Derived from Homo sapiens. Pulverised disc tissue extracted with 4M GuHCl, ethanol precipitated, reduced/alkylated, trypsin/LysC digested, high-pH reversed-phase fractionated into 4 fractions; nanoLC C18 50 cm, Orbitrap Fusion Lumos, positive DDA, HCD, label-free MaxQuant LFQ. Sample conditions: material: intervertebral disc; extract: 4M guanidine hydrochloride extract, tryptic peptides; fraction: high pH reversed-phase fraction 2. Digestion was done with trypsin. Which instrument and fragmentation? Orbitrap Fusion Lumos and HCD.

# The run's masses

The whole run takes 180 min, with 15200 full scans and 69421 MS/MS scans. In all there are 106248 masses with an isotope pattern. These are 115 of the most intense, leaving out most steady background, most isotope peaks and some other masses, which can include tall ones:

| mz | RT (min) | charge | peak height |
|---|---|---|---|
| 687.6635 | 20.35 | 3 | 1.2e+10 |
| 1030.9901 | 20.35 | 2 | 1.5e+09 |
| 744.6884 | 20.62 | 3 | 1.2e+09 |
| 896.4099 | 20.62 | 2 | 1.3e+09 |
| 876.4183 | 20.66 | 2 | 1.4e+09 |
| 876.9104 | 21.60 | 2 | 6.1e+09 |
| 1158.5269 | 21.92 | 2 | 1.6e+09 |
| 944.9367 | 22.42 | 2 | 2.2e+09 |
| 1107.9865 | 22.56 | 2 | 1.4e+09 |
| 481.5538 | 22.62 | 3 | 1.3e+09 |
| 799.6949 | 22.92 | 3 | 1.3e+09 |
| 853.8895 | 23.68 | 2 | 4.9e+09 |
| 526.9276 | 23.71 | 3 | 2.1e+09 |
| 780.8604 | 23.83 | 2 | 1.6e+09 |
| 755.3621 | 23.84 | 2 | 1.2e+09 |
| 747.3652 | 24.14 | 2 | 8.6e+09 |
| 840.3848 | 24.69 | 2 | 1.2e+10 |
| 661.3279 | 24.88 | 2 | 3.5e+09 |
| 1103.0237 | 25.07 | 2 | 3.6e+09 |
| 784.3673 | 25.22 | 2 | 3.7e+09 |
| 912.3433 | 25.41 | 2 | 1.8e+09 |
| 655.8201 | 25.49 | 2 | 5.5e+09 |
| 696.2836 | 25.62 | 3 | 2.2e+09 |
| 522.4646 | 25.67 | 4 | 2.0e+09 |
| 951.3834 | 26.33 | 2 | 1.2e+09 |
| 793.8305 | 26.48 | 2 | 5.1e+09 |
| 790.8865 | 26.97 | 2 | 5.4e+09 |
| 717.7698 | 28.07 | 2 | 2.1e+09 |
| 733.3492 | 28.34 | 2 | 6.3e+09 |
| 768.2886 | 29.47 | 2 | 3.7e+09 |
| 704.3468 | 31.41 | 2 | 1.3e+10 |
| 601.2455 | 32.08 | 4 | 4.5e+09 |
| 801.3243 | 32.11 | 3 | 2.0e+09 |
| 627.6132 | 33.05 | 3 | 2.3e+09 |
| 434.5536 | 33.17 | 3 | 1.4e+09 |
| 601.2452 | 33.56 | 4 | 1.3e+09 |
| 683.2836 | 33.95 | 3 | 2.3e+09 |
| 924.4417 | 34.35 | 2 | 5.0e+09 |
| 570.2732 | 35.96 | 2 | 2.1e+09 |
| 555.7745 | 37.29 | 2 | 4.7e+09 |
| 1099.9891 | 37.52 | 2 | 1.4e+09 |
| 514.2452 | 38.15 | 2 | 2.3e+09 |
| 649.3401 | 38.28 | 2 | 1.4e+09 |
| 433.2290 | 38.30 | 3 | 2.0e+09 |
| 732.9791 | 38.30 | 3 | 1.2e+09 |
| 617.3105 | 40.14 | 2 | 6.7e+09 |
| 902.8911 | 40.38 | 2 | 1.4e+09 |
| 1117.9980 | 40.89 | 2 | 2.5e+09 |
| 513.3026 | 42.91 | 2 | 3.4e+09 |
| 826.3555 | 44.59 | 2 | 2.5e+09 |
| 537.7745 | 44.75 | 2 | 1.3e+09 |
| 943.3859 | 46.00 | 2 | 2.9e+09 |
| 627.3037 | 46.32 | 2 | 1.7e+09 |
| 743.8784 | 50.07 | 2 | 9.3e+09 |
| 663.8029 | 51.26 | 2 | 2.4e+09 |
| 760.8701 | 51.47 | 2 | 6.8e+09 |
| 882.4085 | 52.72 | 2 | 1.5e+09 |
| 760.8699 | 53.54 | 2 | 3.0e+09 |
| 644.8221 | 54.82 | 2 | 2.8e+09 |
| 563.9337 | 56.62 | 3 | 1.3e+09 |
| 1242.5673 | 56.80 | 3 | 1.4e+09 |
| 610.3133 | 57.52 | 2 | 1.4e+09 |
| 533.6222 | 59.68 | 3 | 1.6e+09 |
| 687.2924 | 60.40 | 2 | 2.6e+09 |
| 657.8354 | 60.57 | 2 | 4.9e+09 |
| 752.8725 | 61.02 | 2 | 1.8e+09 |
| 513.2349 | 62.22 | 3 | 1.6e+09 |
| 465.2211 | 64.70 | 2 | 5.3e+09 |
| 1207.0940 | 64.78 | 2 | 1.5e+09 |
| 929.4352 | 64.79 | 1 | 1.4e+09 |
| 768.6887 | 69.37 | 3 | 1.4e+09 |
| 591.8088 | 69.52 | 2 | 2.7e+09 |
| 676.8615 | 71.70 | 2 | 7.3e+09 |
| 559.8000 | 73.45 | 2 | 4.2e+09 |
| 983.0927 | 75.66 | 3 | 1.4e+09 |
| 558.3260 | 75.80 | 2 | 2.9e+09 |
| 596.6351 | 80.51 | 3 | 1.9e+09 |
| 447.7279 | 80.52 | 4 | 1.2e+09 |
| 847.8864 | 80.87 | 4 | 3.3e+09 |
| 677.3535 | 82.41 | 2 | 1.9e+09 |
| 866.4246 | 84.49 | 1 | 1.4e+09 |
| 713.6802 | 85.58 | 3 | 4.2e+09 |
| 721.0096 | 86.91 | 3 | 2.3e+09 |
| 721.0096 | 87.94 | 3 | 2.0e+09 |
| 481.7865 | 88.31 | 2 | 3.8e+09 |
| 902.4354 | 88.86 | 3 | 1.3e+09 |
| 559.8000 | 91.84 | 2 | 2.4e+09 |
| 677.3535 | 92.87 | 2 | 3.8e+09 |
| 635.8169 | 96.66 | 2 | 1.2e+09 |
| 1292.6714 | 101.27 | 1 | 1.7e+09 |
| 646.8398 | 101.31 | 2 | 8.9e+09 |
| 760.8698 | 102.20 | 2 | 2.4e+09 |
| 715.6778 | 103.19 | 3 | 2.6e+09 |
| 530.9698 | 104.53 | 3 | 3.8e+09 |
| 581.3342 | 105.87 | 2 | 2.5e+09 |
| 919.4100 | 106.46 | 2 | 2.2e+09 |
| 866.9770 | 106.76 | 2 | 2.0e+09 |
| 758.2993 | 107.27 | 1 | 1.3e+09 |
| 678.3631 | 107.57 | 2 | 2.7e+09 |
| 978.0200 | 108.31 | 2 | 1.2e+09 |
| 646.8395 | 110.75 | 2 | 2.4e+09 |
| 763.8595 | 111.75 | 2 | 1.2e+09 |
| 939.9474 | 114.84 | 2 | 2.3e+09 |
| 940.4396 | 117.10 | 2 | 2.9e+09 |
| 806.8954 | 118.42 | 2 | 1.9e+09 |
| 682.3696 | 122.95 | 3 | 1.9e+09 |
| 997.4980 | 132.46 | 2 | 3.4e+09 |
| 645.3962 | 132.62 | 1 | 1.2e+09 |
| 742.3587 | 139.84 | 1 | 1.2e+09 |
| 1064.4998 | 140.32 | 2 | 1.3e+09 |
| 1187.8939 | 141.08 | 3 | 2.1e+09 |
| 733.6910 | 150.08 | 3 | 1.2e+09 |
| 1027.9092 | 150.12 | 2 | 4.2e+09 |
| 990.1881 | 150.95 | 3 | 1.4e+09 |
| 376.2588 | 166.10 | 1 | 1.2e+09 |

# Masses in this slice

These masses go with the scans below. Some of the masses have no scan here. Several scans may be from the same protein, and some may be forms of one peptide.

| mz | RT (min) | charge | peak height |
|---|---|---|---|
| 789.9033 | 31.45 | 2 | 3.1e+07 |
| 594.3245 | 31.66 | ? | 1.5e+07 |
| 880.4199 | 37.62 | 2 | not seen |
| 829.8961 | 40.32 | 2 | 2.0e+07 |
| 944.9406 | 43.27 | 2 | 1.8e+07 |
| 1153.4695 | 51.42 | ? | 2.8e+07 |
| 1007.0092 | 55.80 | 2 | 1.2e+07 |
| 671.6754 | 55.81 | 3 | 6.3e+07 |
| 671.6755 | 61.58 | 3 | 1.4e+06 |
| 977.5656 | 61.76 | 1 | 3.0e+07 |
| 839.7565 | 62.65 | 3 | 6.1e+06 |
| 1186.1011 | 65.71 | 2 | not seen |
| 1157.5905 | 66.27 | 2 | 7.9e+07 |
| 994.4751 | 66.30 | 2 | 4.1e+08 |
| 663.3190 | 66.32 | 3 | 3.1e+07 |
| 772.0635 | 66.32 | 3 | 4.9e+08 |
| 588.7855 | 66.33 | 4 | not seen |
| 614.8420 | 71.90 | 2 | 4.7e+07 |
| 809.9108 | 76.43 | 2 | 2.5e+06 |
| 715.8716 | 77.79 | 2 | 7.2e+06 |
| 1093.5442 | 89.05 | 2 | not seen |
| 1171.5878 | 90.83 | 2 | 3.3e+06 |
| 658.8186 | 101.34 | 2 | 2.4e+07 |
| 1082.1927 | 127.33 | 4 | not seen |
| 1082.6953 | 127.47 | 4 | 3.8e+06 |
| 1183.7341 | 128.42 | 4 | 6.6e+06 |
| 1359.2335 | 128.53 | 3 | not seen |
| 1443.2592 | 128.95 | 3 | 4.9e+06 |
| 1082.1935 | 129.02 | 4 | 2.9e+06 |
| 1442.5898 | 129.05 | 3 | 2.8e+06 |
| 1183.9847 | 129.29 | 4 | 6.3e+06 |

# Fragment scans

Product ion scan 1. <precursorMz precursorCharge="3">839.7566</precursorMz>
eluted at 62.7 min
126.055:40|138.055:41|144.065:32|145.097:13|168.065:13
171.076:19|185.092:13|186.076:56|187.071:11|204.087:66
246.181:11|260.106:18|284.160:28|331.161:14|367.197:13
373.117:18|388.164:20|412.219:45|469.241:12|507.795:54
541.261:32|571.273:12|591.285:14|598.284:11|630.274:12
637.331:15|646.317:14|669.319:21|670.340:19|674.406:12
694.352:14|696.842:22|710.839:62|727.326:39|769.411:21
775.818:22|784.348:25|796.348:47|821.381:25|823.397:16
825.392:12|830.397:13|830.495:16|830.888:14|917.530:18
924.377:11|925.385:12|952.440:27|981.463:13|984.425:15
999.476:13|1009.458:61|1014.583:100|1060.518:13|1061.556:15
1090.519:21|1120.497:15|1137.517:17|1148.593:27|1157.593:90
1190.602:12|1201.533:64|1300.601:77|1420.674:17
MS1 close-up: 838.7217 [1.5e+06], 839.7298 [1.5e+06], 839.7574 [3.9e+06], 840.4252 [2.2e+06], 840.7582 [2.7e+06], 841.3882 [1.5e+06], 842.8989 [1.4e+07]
Top hit: none found

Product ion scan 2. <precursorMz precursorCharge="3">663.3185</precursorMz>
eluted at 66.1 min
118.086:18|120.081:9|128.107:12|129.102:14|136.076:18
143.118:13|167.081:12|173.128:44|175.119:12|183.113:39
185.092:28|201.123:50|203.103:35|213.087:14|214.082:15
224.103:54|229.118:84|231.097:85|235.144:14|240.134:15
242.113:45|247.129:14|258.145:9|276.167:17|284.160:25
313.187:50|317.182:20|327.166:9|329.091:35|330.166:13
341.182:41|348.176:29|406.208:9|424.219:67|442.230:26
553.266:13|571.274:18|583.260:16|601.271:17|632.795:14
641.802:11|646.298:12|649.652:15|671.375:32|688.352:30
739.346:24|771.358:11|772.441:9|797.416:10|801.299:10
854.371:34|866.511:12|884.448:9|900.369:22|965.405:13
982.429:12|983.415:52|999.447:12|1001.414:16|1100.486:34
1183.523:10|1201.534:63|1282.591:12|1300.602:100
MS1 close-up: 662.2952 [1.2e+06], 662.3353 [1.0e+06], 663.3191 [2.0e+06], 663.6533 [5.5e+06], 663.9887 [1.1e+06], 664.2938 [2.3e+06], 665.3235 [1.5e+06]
Top hit: VTTVASHTSDSDVPSGVTEV (prob. 0.90)
Source protein: Clusterin (CLU, P10909)
Assigned peaks:
- y(1), 118.086
- a(2), 173.128
- b(2)-H2O, 183.113
- b(2), 201.123
- internal PSG-H2O, 224.103
- y(2)-H2O, 229.118
- internal VAS-H2O, 240.134
- internal PSG, 242.113
- y(2), 247.129
- internal VAS, 258.145
- b(3)-H2O, 284.160
- y(3)-H2O, 330.166
- internal VPSG, 341.182
- y(3), 348.176
- internal PSGVT, 442.230
- internal PSGVTE, 571.274
- b(12)²⁺, 601.271
- b(13)-H2O²⁺, 641.802
- y(7), 688.352
- b(16)²⁺, 771.358
- b(8), 797.416
- b(9), 884.448
- b(12)-H2O, 1183.523
- b(12), 1201.534
- b(13)-H2O, 1282.591
- b(13), 1300.602

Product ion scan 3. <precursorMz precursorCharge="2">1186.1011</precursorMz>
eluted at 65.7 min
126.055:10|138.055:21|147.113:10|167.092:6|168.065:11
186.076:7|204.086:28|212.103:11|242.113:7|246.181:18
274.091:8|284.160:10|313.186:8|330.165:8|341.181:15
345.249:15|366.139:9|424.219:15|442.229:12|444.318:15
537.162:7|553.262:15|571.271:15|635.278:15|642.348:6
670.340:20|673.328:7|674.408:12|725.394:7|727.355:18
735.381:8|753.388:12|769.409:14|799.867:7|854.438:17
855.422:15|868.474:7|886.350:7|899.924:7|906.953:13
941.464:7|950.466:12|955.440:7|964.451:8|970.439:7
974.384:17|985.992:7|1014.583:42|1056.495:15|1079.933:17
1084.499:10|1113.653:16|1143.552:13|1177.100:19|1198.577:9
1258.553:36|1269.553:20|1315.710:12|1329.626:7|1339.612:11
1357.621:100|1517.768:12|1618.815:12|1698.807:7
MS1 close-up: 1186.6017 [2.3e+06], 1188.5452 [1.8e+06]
Top hit: VTTVASH(cam)TSDSDVPSGVTEVVVK (prob. 0.90)
Source protein: Clusterin (CLU, P10909)
Assigned peaks:
- y(1), 147.113
- internal PSG, 242.113
- y(2), 246.181
- b(3)-H2O, 284.160
- internal VTE, 330.165
- internal VPSG, 341.181
- y(3), 345.249
- internal PSGVT, 442.229
- y(4), 444.318
- internal PSGVTE, 571.271
- y(6), 674.408
- a(7), 725.394
- b(7)-H2O, 735.381
- b(7), 753.388
- b(16)²⁺, 799.867
- b(8), 854.438
- b(18)²⁺, 899.924
- y(17)²⁺, 906.953
- b(9), 941.464
- y(18)²⁺, 950.466
- b(19)-H2O²⁺, 955.440
- b(19)²⁺, 964.451
- y(19)²⁺, 985.992
- y(10), 1014.583
- b(10), 1056.495
- y(11), 1113.653
- precursor-H2O²⁺, 1177.100
- b(12), 1258.553
- y(13), 1315.710
- a(13), 1329.626
- b(13)-H2O, 1339.612
- b(13), 1357.621
- y(15), 1517.768
- y(16), 1618.815

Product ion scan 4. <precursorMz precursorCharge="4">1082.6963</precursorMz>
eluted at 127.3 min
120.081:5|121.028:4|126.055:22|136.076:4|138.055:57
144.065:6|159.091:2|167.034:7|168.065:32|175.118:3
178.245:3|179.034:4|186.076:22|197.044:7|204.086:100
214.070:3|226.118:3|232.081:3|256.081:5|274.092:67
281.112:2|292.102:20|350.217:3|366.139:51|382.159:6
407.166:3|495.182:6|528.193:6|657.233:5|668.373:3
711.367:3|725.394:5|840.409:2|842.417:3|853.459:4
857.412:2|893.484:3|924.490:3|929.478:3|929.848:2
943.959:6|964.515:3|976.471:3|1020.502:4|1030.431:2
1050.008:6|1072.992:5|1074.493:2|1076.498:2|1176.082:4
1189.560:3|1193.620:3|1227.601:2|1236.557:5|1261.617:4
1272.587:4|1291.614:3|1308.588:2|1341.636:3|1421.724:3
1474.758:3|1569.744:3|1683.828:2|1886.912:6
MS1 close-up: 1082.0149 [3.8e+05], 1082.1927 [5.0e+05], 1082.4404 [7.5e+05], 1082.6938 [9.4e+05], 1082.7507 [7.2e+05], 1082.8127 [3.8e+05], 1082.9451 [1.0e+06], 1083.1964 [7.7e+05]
Top hit: LAN(HexNAc6Hex7NeuAc1)LTQGEDQYYLR (prob. 0.90)
Source protein: Clusterin (CLU, P10909)
Assigned peaks:
- imm. Y, 136.076
- HexNAc fragment oxonium, 138.055
- HexNAc fragment oxonium, 144.065
- HexNAc-2H2O oxonium, 168.065
- y(1), 175.118
- HexNAc-H2O oxonium, 186.076
- HexNAc oxonium, 204.086
- NeuAc-H2O oxonium, 274.092
- NeuAc oxonium, 292.102
- HexHexNAc oxonium, 366.139
- Hex2HexNAc oxonium, 528.193
- HexHexNAcNeuAc oxonium, 657.233
- Y0²⁺, 842.417
- y(6), 857.412
- Y1²⁺, 943.959
- y(10), 1272.587
- Y0, 1683.828
- Y1, 1886.912

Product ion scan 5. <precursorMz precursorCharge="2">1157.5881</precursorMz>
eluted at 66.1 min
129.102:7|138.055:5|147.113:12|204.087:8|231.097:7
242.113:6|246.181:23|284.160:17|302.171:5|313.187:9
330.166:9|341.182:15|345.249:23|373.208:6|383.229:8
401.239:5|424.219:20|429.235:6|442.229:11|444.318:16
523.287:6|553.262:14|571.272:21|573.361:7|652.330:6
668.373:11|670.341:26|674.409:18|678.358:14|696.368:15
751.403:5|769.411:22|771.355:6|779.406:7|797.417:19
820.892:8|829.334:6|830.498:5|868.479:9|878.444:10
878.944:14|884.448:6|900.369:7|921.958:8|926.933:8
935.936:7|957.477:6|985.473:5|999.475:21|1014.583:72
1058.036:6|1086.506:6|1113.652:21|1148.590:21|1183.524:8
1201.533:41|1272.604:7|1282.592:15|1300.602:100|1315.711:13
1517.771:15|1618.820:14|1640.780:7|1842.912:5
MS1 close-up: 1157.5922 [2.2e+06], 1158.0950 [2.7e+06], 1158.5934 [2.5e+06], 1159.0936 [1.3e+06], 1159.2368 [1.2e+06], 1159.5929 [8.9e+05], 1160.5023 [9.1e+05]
Relative to scan 3, this peptide measures about 57.03 Da lighter. Recurring here: scan 3's y(3), y(4), y(6), y(10), y(11), y(13), y(15) and y(16). Moved by the same mass: that scan's b(7) to 696.368, b(8) to 797.417, b(9) to 884.448, b(10) to 999.475, b(12) to 1201.533.
Top hit: VTTVASHTSDSDVPSGVTEVVVK (prob. 0.99)
Source protein: Clusterin (CLU, P10909)
Assigned peaks:
- y(1)-H2O, 129.102
- y(1), 147.113
- internal TE, 231.097
- internal PSG, 242.113
- y(2), 246.181
- b(3)-H2O, 284.160
- b(3), 302.171
- internal VTE, 330.166
- internal VPSG, 341.182
- y(3), 345.249
- internal TTVA, 373.208
- b(4)-H2O, 383.229
- b(4), 401.239
- internal VTEV, 429.235
- internal PSGVT, 442.229
- y(4), 444.318
- internal PSGVTE, 571.272
- y(5), 573.361
- a(7), 668.373
- y(6), 674.409
- b(7)-H2O, 678.358
- b(7), 696.368
- b(16)²⁺, 771.355
- b(8)-H2O, 779.406
- b(8), 797.417
- b(17)²⁺, 820.892
- y(8), 830.498
- y(17)²⁺, 878.444
- y(17)²⁺ 13C, 878.944
- b(9), 884.448
- y(18)²⁺, 921.958
- b(19)-H2O²⁺, 926.933
- b(19)²⁺, 935.936
- y(19)²⁺, 957.477
- b(20)²⁺, 985.473
- b(10), 999.475
- y(10), 1014.583
- b(11), 1086.506
- y(11), 1113.652
- precursor-H2O²⁺, 1148.590
- b(12)-H2O, 1183.524
- b(12), 1201.533
- a(13), 1272.604
- b(13)-H2O, 1282.592
- b(13), 1300.602
- y(13), 1315.711
- y(15), 1517.771
- y(16), 1618.820
- b(17), 1640.780
- y(18), 1842.912

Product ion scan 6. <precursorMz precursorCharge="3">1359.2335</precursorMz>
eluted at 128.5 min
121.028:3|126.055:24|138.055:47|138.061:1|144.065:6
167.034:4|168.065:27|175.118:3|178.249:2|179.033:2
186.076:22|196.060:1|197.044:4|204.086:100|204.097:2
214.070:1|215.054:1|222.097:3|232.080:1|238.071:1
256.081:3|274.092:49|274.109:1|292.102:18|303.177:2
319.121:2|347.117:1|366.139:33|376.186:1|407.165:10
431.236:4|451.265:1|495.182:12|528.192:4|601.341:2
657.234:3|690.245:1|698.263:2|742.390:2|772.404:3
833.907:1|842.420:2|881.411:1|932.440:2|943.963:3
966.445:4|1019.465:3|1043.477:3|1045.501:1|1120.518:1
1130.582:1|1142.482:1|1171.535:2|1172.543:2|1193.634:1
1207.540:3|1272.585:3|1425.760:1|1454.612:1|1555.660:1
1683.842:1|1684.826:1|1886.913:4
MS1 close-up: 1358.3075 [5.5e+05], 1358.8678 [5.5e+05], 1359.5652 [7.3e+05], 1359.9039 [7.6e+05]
Top hit: LANLTQGEDQYYLR, glycosylated (about 2392 Da of glycan, composition uncertain) (prob. 0.90)
Source protein: Clusterin (CLU, P10909)
Assigned peaks:
- HexNAc fragment oxonium, 138.055
- HexNAc fragment oxonium, 144.065
- HexNAc-2H2O oxonium, 168.065
- y(1), 175.118
- HexNAc-H2O oxonium, 186.076
- HexNAc oxonium, 204.086
- NeuAc-H2O oxonium, 274.092
- NeuAc oxonium, 292.102
- HexHexNAc oxonium, 366.139
- y(3), 451.265
- Hex2HexNAc oxonium, 528.192
- HexHexNAcNeuAc oxonium, 657.234
- y(5), 742.390
- Y0²⁺, 842.420
- Y1²⁺, 943.963
- y(8), 1043.477
- Y2²⁺, 1045.501
- y(9), 1171.535
- y(9) 13C, 1172.543
- Y4²⁺, 1207.540
- y(10), 1272.585
- Y0, 1683.842
- Y1, 1886.913

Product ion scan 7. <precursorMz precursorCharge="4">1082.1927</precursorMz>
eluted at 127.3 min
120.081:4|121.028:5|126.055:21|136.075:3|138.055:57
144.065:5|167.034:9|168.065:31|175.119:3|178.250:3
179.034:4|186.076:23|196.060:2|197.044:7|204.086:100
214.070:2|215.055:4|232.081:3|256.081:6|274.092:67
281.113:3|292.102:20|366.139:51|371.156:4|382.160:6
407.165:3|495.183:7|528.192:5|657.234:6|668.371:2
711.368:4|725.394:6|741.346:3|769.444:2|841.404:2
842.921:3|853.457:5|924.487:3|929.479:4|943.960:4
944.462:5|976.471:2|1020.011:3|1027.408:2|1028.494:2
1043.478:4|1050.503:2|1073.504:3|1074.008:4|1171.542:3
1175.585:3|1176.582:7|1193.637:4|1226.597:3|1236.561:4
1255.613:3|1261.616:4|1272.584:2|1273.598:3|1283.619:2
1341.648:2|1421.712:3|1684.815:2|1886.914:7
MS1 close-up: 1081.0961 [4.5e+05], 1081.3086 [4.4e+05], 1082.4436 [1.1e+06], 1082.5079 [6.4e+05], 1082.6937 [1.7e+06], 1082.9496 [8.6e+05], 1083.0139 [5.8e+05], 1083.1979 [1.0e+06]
Top hit: no confident match

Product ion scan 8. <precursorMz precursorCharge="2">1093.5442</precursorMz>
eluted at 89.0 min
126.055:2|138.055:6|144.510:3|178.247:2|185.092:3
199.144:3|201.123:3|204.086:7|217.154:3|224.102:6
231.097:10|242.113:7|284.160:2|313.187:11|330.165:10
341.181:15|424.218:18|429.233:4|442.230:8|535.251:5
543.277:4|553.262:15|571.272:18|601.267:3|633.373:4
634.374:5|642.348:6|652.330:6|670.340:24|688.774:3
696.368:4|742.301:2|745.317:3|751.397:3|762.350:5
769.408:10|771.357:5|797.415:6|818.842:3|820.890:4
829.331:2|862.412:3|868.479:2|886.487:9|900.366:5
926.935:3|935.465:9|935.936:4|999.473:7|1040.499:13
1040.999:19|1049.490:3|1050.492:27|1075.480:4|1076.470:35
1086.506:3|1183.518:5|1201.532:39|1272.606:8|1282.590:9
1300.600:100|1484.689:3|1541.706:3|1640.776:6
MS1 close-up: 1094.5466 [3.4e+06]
Compared with scan 5, the neutral mass is about 128.09 Da lighter. Recurring here: scan 5's b(10), b(11), b(12), b(13), b(16)²⁺, b(17), b(17)²⁺ and b(19)²⁺. Moved by the same mass: that scan's y(10) to 886.487 (y(9) here).
Top hit: VTTVASHTSDSDVPSGVTEVVV (prob. 0.99)
Source protein: Clusterin (CLU, P10909)
Assigned peaks:
- y(2)-H2O, 199.144
- b(2), 201.123
- y(2), 217.154
- internal PSG-H2O, 224.102
- internal PSG, 242.113
- b(3)-H2O, 284.160
- internal VTE, 330.165
- internal VPSG, 341.181
- internal VTEV, 429.233
- internal PSGVT, 442.230
- internal PSGVTE, 571.272
- b(12)²⁺, 601.267
- b(7), 696.368
- b(16)-H2O²⁺, 762.350
- b(16)²⁺, 771.357
- b(8), 797.415
- b(17)²⁺, 820.890
- b(18)-H2O²⁺, 862.412
- y(9)-H2O, 868.479
- y(9), 886.487
- b(19)-H2O²⁺, 926.935
- b(19)²⁺, 935.936
- b(10), 999.473
- b(11), 1086.506
- b(12)-H2O, 1183.518
- b(12), 1201.532
- a(13), 1272.606
- b(13)-H2O, 1282.590
- b(13), 1300.600
- b(15), 1484.689
- b(16), 1541.706
- b(17), 1640.776

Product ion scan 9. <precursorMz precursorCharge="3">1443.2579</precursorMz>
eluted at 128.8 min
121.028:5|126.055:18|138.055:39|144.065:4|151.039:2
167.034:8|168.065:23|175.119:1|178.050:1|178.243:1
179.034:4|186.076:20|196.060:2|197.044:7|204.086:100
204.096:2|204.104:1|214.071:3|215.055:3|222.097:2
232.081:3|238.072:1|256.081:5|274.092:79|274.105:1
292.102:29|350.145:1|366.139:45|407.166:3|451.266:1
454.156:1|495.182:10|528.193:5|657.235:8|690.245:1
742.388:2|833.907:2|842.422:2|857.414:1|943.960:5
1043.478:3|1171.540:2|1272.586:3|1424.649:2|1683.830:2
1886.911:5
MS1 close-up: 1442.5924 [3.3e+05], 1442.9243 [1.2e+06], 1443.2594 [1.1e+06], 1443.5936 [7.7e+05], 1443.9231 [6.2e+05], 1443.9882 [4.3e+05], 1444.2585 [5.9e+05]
Top hit: LAN(HexNAc6Hex7NeuAc1)LTQGEDQYYLR (prob. 0.90)
Source protein: Clusterin (CLU, P10909)
Assigned peaks:
- HexNAc fragment oxonium, 138.055
- HexNAc fragment oxonium, 144.065
- HexNAc-2H2O oxonium, 168.065
- y(1), 175.119
- HexNAc-H2O oxonium, 186.076
- HexNAc oxonium, 204.086
- NeuAc-H2O oxonium, 274.092
- NeuAc oxonium, 292.102
- HexHexNAc oxonium, 366.139
- y(3), 451.266
- Hex2HexNAc oxonium, 528.193
- HexHexNAcNeuAc oxonium, 657.235
- y(5), 742.388
- Y0²⁺, 842.422
- y(6), 857.414
- Y1²⁺, 943.960
- y(8), 1043.478
- y(9), 1171.540
- y(10), 1272.586
- Y0, 1683.830
- Y1, 1886.911

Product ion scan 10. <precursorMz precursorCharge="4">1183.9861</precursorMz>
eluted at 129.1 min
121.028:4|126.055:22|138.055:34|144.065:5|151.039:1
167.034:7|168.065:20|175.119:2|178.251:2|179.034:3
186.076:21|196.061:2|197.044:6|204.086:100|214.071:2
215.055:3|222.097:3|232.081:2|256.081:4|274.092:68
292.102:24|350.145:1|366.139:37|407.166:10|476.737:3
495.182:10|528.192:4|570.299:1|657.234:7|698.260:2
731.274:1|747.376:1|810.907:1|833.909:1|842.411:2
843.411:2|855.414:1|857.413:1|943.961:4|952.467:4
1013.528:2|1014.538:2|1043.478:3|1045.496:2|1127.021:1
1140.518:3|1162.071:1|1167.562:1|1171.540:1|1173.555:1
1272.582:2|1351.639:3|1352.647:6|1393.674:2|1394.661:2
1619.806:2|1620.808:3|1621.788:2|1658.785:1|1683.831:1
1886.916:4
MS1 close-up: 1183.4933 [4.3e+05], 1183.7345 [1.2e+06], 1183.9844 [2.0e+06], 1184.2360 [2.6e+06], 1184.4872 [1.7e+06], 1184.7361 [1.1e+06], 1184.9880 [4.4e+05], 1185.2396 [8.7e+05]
Top hit: LANLTQGEDQYYLR, glycosylated (about 3049 Da of glycan, composition uncertain) (prob. 0.90)
Source protein: Clusterin (CLU, P10909)
Assigned peaks:
- HexNAc fragment oxonium, 138.055
- HexNAc fragment oxonium, 144.065
- HexNAc-2H2O oxonium, 168.065
- y(1), 175.119
- HexNAc-H2O oxonium, 186.076
- HexNAc oxonium, 204.086
- NeuAc-H2O oxonium, 274.092
- NeuAc oxonium, 292.102
- HexHexNAc oxonium, 366.139
- Hex2HexNAc oxonium, 528.192
- HexHexNAcNeuAc oxonium, 657.234
- y(6), 857.413
- Y1²⁺, 943.961
- y(8), 1043.478
- Y2²⁺, 1045.496
- y(9), 1171.540
- y(10), 1272.582
- Y0, 1683.831
- Y1, 1886.916

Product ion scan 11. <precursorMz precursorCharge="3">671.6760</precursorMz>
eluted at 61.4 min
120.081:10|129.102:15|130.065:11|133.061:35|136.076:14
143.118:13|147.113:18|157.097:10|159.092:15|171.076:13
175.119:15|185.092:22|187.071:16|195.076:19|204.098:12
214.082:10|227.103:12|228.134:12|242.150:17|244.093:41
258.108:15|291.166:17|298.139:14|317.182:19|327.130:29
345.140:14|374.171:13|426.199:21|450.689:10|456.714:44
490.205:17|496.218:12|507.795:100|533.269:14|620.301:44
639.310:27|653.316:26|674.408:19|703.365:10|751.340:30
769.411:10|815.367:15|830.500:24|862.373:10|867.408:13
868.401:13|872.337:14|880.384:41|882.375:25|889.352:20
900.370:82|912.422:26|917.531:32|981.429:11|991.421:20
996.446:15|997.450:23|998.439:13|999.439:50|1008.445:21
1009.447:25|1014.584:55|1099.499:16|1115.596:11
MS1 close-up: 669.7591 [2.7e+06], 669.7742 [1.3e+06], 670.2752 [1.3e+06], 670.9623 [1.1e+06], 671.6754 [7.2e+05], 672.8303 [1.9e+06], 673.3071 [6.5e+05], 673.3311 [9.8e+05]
Against scan 5, this peptide measures about 301.16 Da lighter. Recurring here: that scan's y(1), y(6), y(8) and y(10). Shifted by that mass: scan 5's b(12) to 900.370 (b(9) here), b(13) to 999.439 (b(10) here).
Top hit: VASHTSDSDVPSGVTEVVVK (prob. 0.90)
Source protein: Clusterin (CLU, P10909)
Assigned peaks:
- y(1)-H2O, 129.102
- a(2), 143.118
- y(1), 147.113
- b(9)²⁺, 450.689
- y(10)²⁺, 507.795
- y(6), 674.408
- y(8), 830.500
- b(9), 900.370
- y(9), 917.531
- b(10)-H2O, 981.429
- b(10), 999.439
- y(10), 1014.584

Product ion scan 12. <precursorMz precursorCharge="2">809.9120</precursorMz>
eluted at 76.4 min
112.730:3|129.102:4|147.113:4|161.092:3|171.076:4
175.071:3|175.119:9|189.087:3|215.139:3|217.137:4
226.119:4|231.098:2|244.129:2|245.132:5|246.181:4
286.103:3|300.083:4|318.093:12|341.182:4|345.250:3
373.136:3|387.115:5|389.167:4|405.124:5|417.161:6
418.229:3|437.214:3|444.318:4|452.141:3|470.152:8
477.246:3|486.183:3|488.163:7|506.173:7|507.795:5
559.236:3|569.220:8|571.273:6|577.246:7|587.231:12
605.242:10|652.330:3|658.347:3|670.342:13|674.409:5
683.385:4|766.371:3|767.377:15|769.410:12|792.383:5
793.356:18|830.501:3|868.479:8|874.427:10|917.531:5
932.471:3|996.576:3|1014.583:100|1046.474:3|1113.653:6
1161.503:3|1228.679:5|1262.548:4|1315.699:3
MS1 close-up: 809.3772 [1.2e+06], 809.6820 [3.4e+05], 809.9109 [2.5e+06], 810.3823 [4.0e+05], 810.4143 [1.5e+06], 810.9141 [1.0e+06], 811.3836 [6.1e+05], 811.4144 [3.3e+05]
Relative to scan 11, this peptide measures about 394.20 Da lighter. The peaks in common include that scan's y(1), y(6), y(8), y(9), y(10) and y(10)²⁺. Moved by the same mass: that scan's b(9) to 506.173 (b(5) here), b(10) to 605.242 (b(6) here).
Top hit: TSDSDVPSGVTEVVVK (prob. 0.99)
Source protein: Clusterin (CLU, P10909)
Assigned peaks:
- y(1)-H2O, 129.102
- y(1), 147.113
- a(2), 161.092
- b(2)-H2O, 171.076
- b(2), 189.087
- internal SGV-H2O, 226.119
- internal TE, 231.098
- internal SGV, 244.129
- y(2), 246.181
- b(3)-H2O, 286.103
- internal DSD-H2O, 300.083
- internal DSD, 318.093
- internal VPSG, 341.182
- y(3), 345.250
- b(4)-H2O, 373.136
- internal SDSD, 405.124
- internal DSDV, 417.161
- y(4), 444.318
- b(5)-H2O, 488.163
- b(5), 506.173
- y(10)²⁺, 507.795
- internal PSGVTE, 571.273
- a(6), 577.246
- b(6)-H2O, 587.231
- b(6), 605.242
- y(6), 674.409
- y(8), 830.501
- y(9), 917.531
- y(10)-H2O, 996.576
- y(10), 1014.583
- b(11), 1046.474
- y(11), 1113.653
- y(12), 1228.679
- y(13), 1315.699

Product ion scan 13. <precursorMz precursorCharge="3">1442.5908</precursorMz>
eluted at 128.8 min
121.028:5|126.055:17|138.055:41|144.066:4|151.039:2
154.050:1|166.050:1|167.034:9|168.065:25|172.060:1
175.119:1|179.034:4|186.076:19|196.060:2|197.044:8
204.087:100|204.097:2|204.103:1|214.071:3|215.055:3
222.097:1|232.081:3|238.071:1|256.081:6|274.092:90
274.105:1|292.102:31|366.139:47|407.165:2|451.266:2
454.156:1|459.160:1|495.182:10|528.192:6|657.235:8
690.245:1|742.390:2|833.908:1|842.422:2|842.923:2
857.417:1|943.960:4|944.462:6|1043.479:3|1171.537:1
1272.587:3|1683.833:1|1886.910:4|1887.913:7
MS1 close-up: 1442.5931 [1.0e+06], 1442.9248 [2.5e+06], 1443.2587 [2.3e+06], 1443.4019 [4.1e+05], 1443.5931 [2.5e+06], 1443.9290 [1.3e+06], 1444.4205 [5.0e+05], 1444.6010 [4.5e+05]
Top hit: LANLTQGEDQYYLR, glycosylated (about 2642 Da of glycan, composition uncertain) (prob. 0.90)
Source protein: Clusterin (CLU, P10909)
Assigned peaks:
- HexNAc fragment oxonium, 138.055
- HexNAc fragment oxonium, 144.066
- HexNAc-2H2O oxonium, 168.065
- y(1), 175.119
- HexNAc-H2O oxonium, 186.076
- HexNAc oxonium, 204.087
- NeuAc-H2O oxonium, 274.092
- NeuAc oxonium, 292.102
- HexHexNAc oxonium, 366.139
- y(3), 451.266
- Hex2HexNAc oxonium, 528.192
- HexHexNAcNeuAc oxonium, 657.235
- y(5), 742.390
- Y0²⁺, 842.422
- Y0²⁺ 13C, 842.923
- y(6), 857.417
- Y1²⁺, 943.960
- Y1²⁺ 13C, 944.462
- y(8), 1043.479
- y(9), 1171.537
- y(10), 1272.587
- Y0, 1683.833
- Y1, 1886.910
- Y1 13C, 1887.913

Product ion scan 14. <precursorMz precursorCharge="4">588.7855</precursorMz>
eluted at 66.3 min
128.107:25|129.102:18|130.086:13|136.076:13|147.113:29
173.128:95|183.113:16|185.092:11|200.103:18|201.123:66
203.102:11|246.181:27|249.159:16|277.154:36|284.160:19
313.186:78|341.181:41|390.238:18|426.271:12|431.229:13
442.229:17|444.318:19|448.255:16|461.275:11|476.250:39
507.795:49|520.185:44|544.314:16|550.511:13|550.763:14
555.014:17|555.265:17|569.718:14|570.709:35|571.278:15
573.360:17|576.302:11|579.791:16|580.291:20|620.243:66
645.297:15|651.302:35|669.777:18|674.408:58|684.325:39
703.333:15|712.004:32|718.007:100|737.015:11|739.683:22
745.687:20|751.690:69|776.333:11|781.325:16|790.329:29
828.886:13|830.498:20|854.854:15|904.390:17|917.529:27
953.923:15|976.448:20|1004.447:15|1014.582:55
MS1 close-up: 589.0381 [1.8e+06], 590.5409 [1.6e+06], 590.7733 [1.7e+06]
Against scan 3, the neutral mass is about 19.07 Da lighter. The peaks in common include scan 3's y(1), y(2), y(4), y(6) and y(10). Shifted by that mass, divided by the ion's charge: scan 3's b(16)²⁺ to 790.329, y(19)²⁺ to 976.448.
Top hit: VTTVASHTSDSDVPSGVTEVVVK plus a calcium ion in place of two protons (+37.947 Da), site not determined (prob. 0.90)
Source protein: Clusterin (CLU, P10909)
Assigned peaks:
- y(1)-H2O, 129.102
- y(1)-NH3, 130.086
- y(1), 147.113
- y(3)²⁺, 173.128
- b(2)-H2O, 183.113
- internal PS, 185.092
- b(2), 201.123
- internal TT, 203.102
- y(2), 246.181
- b(3)-H2O, 284.160
- internal VPSG, 341.181
- internal PSGVT, 442.229
- y(4), 444.318
- y(10)²⁺, 507.795
- y(5), 573.360
- b(12)²⁺, 620.243
- y(19)³⁺, 651.302
- b(13)²⁺, 669.777
- y(6), 674.408
- y(20)³⁺, 684.325
- y(21)³⁺, 718.007
- y(22)³⁺, 751.690
- b(16)-H2O²⁺, 781.325
- b(16)²⁺, 790.329
- y(16)²⁺, 828.886
- y(8), 830.498
- y(9), 917.529
- y(19)²⁺, 976.448
- b(20)²⁺, 1004.447
- y(10), 1014.582

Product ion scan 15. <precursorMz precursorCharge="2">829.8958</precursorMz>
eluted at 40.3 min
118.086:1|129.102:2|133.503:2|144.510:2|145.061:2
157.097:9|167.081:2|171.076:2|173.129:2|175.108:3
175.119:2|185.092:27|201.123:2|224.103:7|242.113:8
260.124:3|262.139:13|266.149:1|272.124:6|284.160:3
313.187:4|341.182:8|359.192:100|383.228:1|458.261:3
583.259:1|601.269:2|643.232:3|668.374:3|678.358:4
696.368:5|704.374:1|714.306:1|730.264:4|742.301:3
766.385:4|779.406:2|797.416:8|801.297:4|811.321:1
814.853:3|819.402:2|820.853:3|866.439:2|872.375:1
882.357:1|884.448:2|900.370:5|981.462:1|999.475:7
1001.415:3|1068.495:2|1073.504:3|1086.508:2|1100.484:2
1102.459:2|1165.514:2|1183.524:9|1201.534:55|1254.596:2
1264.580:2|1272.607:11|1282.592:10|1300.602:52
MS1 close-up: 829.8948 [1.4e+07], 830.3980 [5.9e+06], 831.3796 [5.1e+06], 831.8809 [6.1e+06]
Relative to scan 2, this peptide measures about 329.16 Da lighter. Shared peaks include scan 2's b(2), b(8), b(9), b(12), b(12)²⁺, b(13) and y(1). Shifted by that mass: scan 2's y(7) to 359.192 (y(4) here).
Top hit: VTTVASHTSDSDVPSGV (prob. 0.99)
Source protein: Clusterin (CLU, P10909)
Assigned peaks:
- y(1), 118.086
- internal SG, 145.061
- y(2)-H2O, 157.097
- internal PS-H2O, 167.081
- a(2), 173.129
- y(2), 175.108
- internal PS, 185.092
- b(2), 201.123
- internal PSG-H2O, 224.103
- internal PSG, 242.113
- y(3), 262.139
- b(3)-H2O, 284.160
- y(4)-H2O, 341.182
- y(4), 359.192
- b(4)-H2O, 383.228
- y(5), 458.261
- b(12)²⁺, 601.269
- a(7), 668.374
- b(7)-H2O, 678.358
- b(7), 696.368
- b(8)-H2O, 779.406
- b(8), 797.416
- b(9)-H2O, 866.439
- b(9), 884.448
- b(10)-H2O, 981.462
- b(10), 999.475
- b(11)-H2O, 1068.495
- b(11), 1086.508
- y(11), 1100.484
- b(12)-H2O, 1183.524
- b(12), 1201.534
- a(13), 1272.607
- b(13)-H2O, 1282.592
- b(13), 1300.602

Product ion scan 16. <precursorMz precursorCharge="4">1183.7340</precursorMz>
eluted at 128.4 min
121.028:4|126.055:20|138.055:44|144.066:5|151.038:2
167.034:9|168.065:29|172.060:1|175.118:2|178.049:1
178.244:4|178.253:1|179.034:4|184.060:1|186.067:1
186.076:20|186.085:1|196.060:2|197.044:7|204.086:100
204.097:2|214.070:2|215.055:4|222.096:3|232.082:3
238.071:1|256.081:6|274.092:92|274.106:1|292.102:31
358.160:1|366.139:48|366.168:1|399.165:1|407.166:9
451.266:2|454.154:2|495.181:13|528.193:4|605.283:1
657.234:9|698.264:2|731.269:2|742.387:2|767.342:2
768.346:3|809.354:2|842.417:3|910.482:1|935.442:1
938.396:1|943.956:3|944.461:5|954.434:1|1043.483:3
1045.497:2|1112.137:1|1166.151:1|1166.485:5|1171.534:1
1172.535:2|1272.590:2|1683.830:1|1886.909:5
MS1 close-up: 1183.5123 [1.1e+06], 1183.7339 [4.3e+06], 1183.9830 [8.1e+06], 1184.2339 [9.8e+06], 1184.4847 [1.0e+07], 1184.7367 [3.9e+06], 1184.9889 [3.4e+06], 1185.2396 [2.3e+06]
Top hit: LANLTQGEDQYYLR carrying about 3048 Da of N-glycan of unsettled composition (prob. 0.90)
Source protein: Clusterin (CLU, P10909)
Assigned peaks:
- HexNAc fragment oxonium, 138.055
- HexNAc fragment oxonium, 144.066
- HexNAc-2H2O oxonium, 168.065
- y(1), 175.118
- HexNAc-H2O oxonium, 186.076
- internal AN, 186.085
- HexNAc oxonium, 204.086
- NeuAc-H2O oxonium, 274.092
- NeuAc oxonium, 292.102
- HexHexNAc oxonium, 366.139
- y(3), 451.266
- Hex2HexNAc oxonium, 528.193
- HexHexNAcNeuAc oxonium, 657.234
- y(5), 742.387
- Y0²⁺, 842.417
- Y1²⁺, 943.956
- Y1²⁺ 13C, 944.461
- y(8), 1043.483
- Y2²⁺, 1045.497
- y(9), 1171.534
- y(9) 13C, 1172.535
- y(10), 1272.590
- Y0, 1683.830
- Y1, 1886.909

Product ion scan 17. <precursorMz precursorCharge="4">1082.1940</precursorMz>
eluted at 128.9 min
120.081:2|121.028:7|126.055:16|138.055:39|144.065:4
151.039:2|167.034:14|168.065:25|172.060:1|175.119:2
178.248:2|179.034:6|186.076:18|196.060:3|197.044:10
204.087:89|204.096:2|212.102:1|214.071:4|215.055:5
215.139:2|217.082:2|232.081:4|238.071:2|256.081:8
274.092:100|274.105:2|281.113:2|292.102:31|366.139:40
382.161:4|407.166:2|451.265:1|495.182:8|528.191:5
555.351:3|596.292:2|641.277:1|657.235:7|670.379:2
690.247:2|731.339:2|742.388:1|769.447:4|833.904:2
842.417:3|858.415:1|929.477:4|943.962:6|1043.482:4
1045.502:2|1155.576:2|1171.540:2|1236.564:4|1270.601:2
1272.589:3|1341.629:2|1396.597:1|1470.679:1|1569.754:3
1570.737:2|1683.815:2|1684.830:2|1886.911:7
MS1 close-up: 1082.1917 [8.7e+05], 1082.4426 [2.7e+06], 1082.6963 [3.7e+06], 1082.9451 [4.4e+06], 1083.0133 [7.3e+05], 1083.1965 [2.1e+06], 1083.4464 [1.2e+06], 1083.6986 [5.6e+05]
Top hit: LANLTQGEDQYYLR carrying about 2642 Da of N-glycan of unsettled composition (prob. 0.90)
Source protein: Clusterin (CLU, P10909)
Assigned peaks:
- HexNAc fragment oxonium, 138.055
- HexNAc fragment oxonium, 144.065
- HexNAc-2H2O oxonium, 168.065
- y(1), 175.119
- HexNAc-H2O oxonium, 186.076
- HexNAc oxonium, 204.087
- internal LT, 215.139
- NeuAc-H2O oxonium, 274.092
- NeuAc oxonium, 292.102
- HexHexNAc oxonium, 366.139
- y(3), 451.265
- Hex2HexNAc oxonium, 528.191
- HexHexNAcNeuAc oxonium, 657.235
- y(5), 742.388
- Y0²⁺, 842.417
- Y1²⁺, 943.962
- y(8), 1043.482
- Y2²⁺, 1045.502
- y(9), 1171.540
- y(10), 1272.589
- y(13), 1570.737
- Y1, 1886.911

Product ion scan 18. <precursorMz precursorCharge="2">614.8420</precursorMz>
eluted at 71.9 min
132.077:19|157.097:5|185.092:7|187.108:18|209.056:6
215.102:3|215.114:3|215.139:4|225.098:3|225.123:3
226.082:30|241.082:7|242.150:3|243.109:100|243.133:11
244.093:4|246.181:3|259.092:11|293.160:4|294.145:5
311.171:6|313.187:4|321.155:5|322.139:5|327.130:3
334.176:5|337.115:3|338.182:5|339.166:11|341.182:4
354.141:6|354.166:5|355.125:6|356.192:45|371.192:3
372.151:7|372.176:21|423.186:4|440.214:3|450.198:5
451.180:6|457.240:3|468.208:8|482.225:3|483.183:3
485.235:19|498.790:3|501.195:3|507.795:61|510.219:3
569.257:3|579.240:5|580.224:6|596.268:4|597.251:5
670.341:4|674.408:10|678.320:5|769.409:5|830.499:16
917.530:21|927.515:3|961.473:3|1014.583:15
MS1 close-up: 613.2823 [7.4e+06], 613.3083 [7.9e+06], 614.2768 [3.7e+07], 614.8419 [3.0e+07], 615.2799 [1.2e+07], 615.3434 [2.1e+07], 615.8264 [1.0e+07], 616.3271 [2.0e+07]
Against scan 12, this peptide measures about 390.14 Da lighter. Shared peaks include scan 12's y(2), y(6), y(8), y(9), y(10) and y(10)²⁺. Moved by the same mass: scan 12's b(6) to 215.102 (b(2) here).
Top hit: DVPSGVTEVVVK (prob. 0.75)
Source protein: Clusterin (CLU, P10909), if the peptide is right
Assigned peaks:
- a(2), 187.108
- b(2), 215.102
- y(2), 246.181
- b(3)-H2O, 294.145
- internal VPSG, 341.182
- y(10)-H2O²⁺, 498.790
- y(10)²⁺, 507.795
- y(6), 674.408
- y(8), 830.499
- y(9), 917.530
- y(10), 1014.583

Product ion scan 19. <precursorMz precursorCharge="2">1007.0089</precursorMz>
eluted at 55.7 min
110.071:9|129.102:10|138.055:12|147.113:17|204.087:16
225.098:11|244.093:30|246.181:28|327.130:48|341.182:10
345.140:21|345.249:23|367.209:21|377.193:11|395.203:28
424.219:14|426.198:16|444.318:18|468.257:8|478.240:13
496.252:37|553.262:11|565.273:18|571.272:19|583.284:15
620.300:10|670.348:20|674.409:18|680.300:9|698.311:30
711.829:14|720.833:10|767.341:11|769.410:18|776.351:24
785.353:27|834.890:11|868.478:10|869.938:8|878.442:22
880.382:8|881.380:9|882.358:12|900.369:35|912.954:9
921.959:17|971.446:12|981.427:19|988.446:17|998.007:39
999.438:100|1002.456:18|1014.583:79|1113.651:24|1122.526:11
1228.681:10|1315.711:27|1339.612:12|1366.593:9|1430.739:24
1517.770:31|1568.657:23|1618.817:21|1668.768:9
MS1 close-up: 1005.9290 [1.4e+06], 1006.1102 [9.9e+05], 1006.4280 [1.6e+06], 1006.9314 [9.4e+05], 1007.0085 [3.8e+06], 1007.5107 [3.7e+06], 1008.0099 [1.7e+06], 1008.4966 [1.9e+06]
Same neutral mass as scan 11, in a different charge state, but 6 min earlier. Shared peaks include scan 11's b(9), b(10), y(1), y(6) and y(10).
Top hit: VASHTSDSDVPSGVTEVVVK (prob. 0.99)
Source protein: Clusterin (CLU, P10909)
Assigned peaks:
- imm. H, 110.071
- y(1)-H2O, 129.102
- y(1), 147.113
- internal SH, 225.098
- y(2), 246.181
- internal VPSG, 341.182
- y(3), 345.249
- a(4), 367.209
- b(4)-H2O, 377.193
- b(4), 395.203
- y(4), 444.318
- a(5), 468.257
- b(5)-H2O, 478.240
- b(5), 496.252
- b(6)-H2O, 565.273
- internal PSGVTE, 571.272
- b(6), 583.284
- y(6), 674.409
- b(7)-H2O, 680.300
- b(7), 698.311
- b(15)-H2O²⁺, 711.829
- b(15)²⁺, 720.833
- b(16)-H2O²⁺, 776.351
- b(17)²⁺, 834.890
- y(17)²⁺, 878.442
- b(9)-H2O, 882.358
- b(9), 900.369
- y(18)-H2O²⁺, 912.954
- y(18)²⁺, 921.959
- a(10), 971.446
- b(10)-H2O, 981.427
- precursor-H2O²⁺, 998.007
- b(10), 999.438
- y(10), 1014.583
- y(11), 1113.651
- y(12), 1228.681
- y(13), 1315.711
- b(14), 1339.612
- y(14), 1430.739
- y(15), 1517.770
- y(16), 1618.817
- b(17), 1668.768

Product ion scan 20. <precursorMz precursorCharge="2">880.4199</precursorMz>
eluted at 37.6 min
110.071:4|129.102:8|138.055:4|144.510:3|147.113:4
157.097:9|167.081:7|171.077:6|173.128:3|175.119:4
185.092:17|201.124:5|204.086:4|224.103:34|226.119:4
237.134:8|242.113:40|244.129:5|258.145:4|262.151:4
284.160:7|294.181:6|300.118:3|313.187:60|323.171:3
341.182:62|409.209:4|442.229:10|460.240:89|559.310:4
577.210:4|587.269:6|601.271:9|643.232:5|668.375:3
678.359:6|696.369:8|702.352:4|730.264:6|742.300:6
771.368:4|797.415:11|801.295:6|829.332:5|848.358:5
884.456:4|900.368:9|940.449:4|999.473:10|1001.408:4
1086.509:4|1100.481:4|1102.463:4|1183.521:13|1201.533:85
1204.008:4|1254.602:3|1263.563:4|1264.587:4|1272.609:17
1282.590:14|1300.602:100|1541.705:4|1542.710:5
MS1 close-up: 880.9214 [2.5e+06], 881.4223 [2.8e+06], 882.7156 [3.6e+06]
Compared with scan 15, this peptide measures about 101.05 Da heavier. The peaks in common include scan 15's b(7), b(8), b(9), b(10), b(11), b(12), b(12)²⁺ and b(13). Shifted by that mass: scan 15's y(4) to 460.240 (y(5) here).
Top hit: VTTVASHTSDSDVPSGVT (prob. 0.99)
Source protein: Clusterin (CLU, P10909)
Assigned peaks:
- imm. H, 110.071
- internal GV-CO, 129.102
- internal GV, 157.097
- internal PS-H2O, 167.081
- a(2), 173.128
- internal PS, 185.092
- b(2), 201.124
- internal PSG-H2O, 224.103
- internal SGV-H2O, 226.119
- internal PSG, 242.113
- internal SGV, 244.129
- y(3)-H2O, 258.145
- b(3)-H2O, 284.160
- internal VPSG, 341.182
- y(5)-H2O, 442.229
- y(5), 460.240
- b(6), 559.310
- b(12)²⁺, 601.271
- a(7), 668.375
- b(7)-H2O, 678.359
- b(7), 696.369
- b(8), 797.415
- b(9), 884.456
- b(10), 999.473
- b(11), 1086.509
- b(12)-H2O, 1183.521
- b(12), 1201.533
- a(13), 1272.609
- b(13)-H2O, 1282.590
- b(13), 1300.602
- b(16), 1541.705
- b(16) 13C, 1542.710

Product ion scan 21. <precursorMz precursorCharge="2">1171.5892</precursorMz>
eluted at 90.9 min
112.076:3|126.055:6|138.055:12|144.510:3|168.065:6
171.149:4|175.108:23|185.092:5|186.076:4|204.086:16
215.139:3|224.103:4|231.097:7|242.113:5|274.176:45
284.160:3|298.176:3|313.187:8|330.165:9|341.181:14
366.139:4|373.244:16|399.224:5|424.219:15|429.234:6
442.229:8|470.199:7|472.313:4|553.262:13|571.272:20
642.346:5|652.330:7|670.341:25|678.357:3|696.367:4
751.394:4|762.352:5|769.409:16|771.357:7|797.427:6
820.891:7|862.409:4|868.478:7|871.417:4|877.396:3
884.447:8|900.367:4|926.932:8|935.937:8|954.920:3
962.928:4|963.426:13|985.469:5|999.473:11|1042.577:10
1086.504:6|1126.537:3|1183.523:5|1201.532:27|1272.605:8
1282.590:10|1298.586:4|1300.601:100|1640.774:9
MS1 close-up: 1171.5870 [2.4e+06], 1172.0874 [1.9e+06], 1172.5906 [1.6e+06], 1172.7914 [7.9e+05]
Top hit: no confident match

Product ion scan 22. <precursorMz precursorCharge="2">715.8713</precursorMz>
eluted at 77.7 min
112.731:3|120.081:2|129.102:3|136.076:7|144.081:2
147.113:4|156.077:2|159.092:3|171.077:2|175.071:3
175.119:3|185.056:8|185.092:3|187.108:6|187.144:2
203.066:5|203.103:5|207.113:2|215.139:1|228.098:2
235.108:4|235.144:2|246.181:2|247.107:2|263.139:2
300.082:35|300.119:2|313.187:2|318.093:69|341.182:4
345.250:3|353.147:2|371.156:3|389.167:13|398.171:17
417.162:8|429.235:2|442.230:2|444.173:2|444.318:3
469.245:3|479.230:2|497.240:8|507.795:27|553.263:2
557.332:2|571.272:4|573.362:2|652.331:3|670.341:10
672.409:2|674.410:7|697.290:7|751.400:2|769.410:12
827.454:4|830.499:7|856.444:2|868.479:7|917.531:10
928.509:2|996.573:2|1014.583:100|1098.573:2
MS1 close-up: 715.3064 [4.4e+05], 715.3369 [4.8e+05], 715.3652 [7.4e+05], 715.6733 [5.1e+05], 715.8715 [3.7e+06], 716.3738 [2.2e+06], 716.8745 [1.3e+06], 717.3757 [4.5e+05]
Against scan 12, this peptide measures about 188.08 Da lighter. Shared peaks include that scan's y(2), y(3), y(4), y(6), y(8), y(9), y(10) and y(10)²⁺. Moved by the same mass: scan 12's b(5) to 318.093 (b(3) here), b(6) to 417.162 (b(4) here).
Top hit: DSDVPSGVTEVVVK (prob. 0.99)
Source protein: Clusterin (CLU, P10909)
Assigned peaks:
- y(1)-H2O, 129.102
- y(1), 147.113
- a(2), 175.071
- b(2)-H2O, 185.056
- internal PS, 185.092
- b(2), 203.066
- y(2), 246.181
- b(3)-H2O, 300.082
- b(3), 318.093
- internal VPSG, 341.182
- y(3), 345.250
- a(4), 389.167
- b(4), 417.162
- internal VTEV, 429.235
- internal PSGVT, 442.230
- y(4), 444.318
- y(10)²⁺, 507.795
- y(11)²⁺, 557.332
- internal PSGVTE, 571.272
- y(5), 573.362
- y(6), 674.410
- y(8), 830.499
- y(9), 917.531
- y(10)-H2O, 996.573
- y(10), 1014.583

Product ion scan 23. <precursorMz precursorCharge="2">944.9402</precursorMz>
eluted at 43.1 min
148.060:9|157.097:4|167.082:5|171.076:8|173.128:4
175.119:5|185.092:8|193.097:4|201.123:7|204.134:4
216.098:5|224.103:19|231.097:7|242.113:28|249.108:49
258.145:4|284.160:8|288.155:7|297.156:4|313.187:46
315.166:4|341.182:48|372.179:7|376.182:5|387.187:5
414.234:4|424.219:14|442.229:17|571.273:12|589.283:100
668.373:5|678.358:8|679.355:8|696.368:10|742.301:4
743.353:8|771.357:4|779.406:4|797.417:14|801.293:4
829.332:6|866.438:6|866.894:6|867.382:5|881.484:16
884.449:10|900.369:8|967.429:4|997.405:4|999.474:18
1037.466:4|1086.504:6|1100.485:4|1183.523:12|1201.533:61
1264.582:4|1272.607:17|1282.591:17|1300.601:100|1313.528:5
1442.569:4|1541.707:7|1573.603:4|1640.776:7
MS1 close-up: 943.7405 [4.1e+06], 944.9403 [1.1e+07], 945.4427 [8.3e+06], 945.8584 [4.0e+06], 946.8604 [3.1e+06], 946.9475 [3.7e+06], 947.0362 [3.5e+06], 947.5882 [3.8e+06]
Against scan 2, this peptide measures about 99.07 Da lighter. Shared peaks include scan 2's b(2), b(8), b(9), b(12), b(13) and b(16)²⁺. Moved by the same mass: that scan's y(2) to 148.060 (y(1) here), y(3) to 249.108 (y(2) here), y(7) to 589.283 (y(6) here).
Top hit: VTTVASHTSDSDVPSGVTE (prob. 0.99)
Source protein: Clusterin (CLU, P10909)
Assigned peaks:
- y(1), 148.060
- internal GV, 157.097
- internal PS-H2O, 167.082
- a(2), 173.128
- internal PS, 185.092
- b(2), 201.123
- internal PSG-H2O, 224.103
- y(2)-H2O, 231.097
- internal PSG, 242.113
- y(2), 249.108
- internal VAS, 258.145
- b(3)-H2O, 284.160
- internal VPSG, 341.182
- y(4)-H2O, 387.187
- internal PSGVT, 442.229
- y(6)-H2O, 571.273
- y(6), 589.283
- a(7), 668.373
- b(7)-H2O, 678.358
- b(7), 696.368
- b(16)²⁺, 771.357
- b(8)-H2O, 779.406
- b(8), 797.417
- b(9)-H2O, 866.438
- b(9), 884.449
- b(10), 999.474
- b(11), 1086.504
- b(12)-H2O, 1183.523
- b(12), 1201.533
- a(13), 1272.607
- b(13)-H2O, 1282.591
- b(13), 1300.601
- b(16), 1541.707
- b(17), 1640.776

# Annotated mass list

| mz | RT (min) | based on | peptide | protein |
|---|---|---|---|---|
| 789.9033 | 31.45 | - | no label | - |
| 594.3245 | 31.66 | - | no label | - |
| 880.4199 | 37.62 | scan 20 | VTTVASHTSDSDVPSGVT | CLU |
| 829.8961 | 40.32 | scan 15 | VTTVASHTSDSDVPSGV | CLU |
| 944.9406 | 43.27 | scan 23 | VTTVASHTSDSDVPSGVTE | CLU |
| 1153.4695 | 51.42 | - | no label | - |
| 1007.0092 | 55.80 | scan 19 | VASHTSDSDVPSGVTEVVVK | CLU |
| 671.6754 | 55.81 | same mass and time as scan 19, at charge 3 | VASHTSDSDVPSGVTEVVVK | CLU |
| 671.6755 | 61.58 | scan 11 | VASHTSDSDVPSGVTEVVVK | CLU |
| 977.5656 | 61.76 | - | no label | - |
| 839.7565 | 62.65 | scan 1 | no label | - |
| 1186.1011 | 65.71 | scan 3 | VTTVASH(cam)TSDSDVPSGVTEVVVK | CLU |
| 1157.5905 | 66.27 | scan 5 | VTTVASHTSDSDVPSGVTEVVVK | CLU |
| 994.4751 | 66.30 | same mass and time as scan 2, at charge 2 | VTTVASHTSDSDVPSGVTEV | CLU |
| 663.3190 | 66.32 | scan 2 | VTTVASHTSDSDVPSGVTEV | CLU |
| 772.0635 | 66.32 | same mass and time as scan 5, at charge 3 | VTTVASHTSDSDVPSGVTEVVVK | CLU |
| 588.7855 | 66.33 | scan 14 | VTTVASHTSDSDVPSGVTEVVVK + a calcium ion in place of two protons (+37.947 Da) (site open) | CLU |
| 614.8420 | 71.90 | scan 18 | DVPSGVTEVVVK (uncertain) | CLU, if the peptide is right |
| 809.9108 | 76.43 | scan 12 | TSDSDVPSGVTEVVVK | CLU |
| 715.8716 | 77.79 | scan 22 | DSDVPSGVTEVVVK | CLU |
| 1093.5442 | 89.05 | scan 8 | VTTVASHTSDSDVPSGVTEVVV | CLU |
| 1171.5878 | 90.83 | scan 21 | no label | - |
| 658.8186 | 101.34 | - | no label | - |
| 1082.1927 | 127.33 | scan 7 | no label | - |
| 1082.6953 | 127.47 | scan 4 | LAN(HexNAc6Hex7NeuAc1)LTQGEDQYYLR | CLU |
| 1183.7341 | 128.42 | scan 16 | LANLTQGEDQYYLR with an N-glycan of about 3048 Da, composition not settled | CLU |
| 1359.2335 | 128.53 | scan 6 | LANLTQGEDQYYLR plus an N-glycan near 2392 Da; its composition is open | CLU |
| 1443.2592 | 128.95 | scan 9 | LAN(HexNAc6Hex7NeuAc1)LTQGEDQYYLR | CLU |
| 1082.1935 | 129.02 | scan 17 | LANLTQGEDQYYLR, glycosylated (about 2642 Da of glycan, composition uncertain) | CLU |
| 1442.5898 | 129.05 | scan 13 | LANLTQGEDQYYLR carrying about 2642 Da of N-glycan of unsettled composition | CLU |
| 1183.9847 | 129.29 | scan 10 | LANLTQGEDQYYLR plus an N-glycan near 3049 Da; its composition is open | CLU |

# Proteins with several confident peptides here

- Scans 2, 3, 4, 5, 6, 8, 9, 10, 11, 12, 13, 14, 15, 16, 17, 19, 20, 22 and 23: 10 peptides of Clusterin (CLU, P10909). These scans cover residues 372-408 of its 449 residues. Scan 18 may belong here too.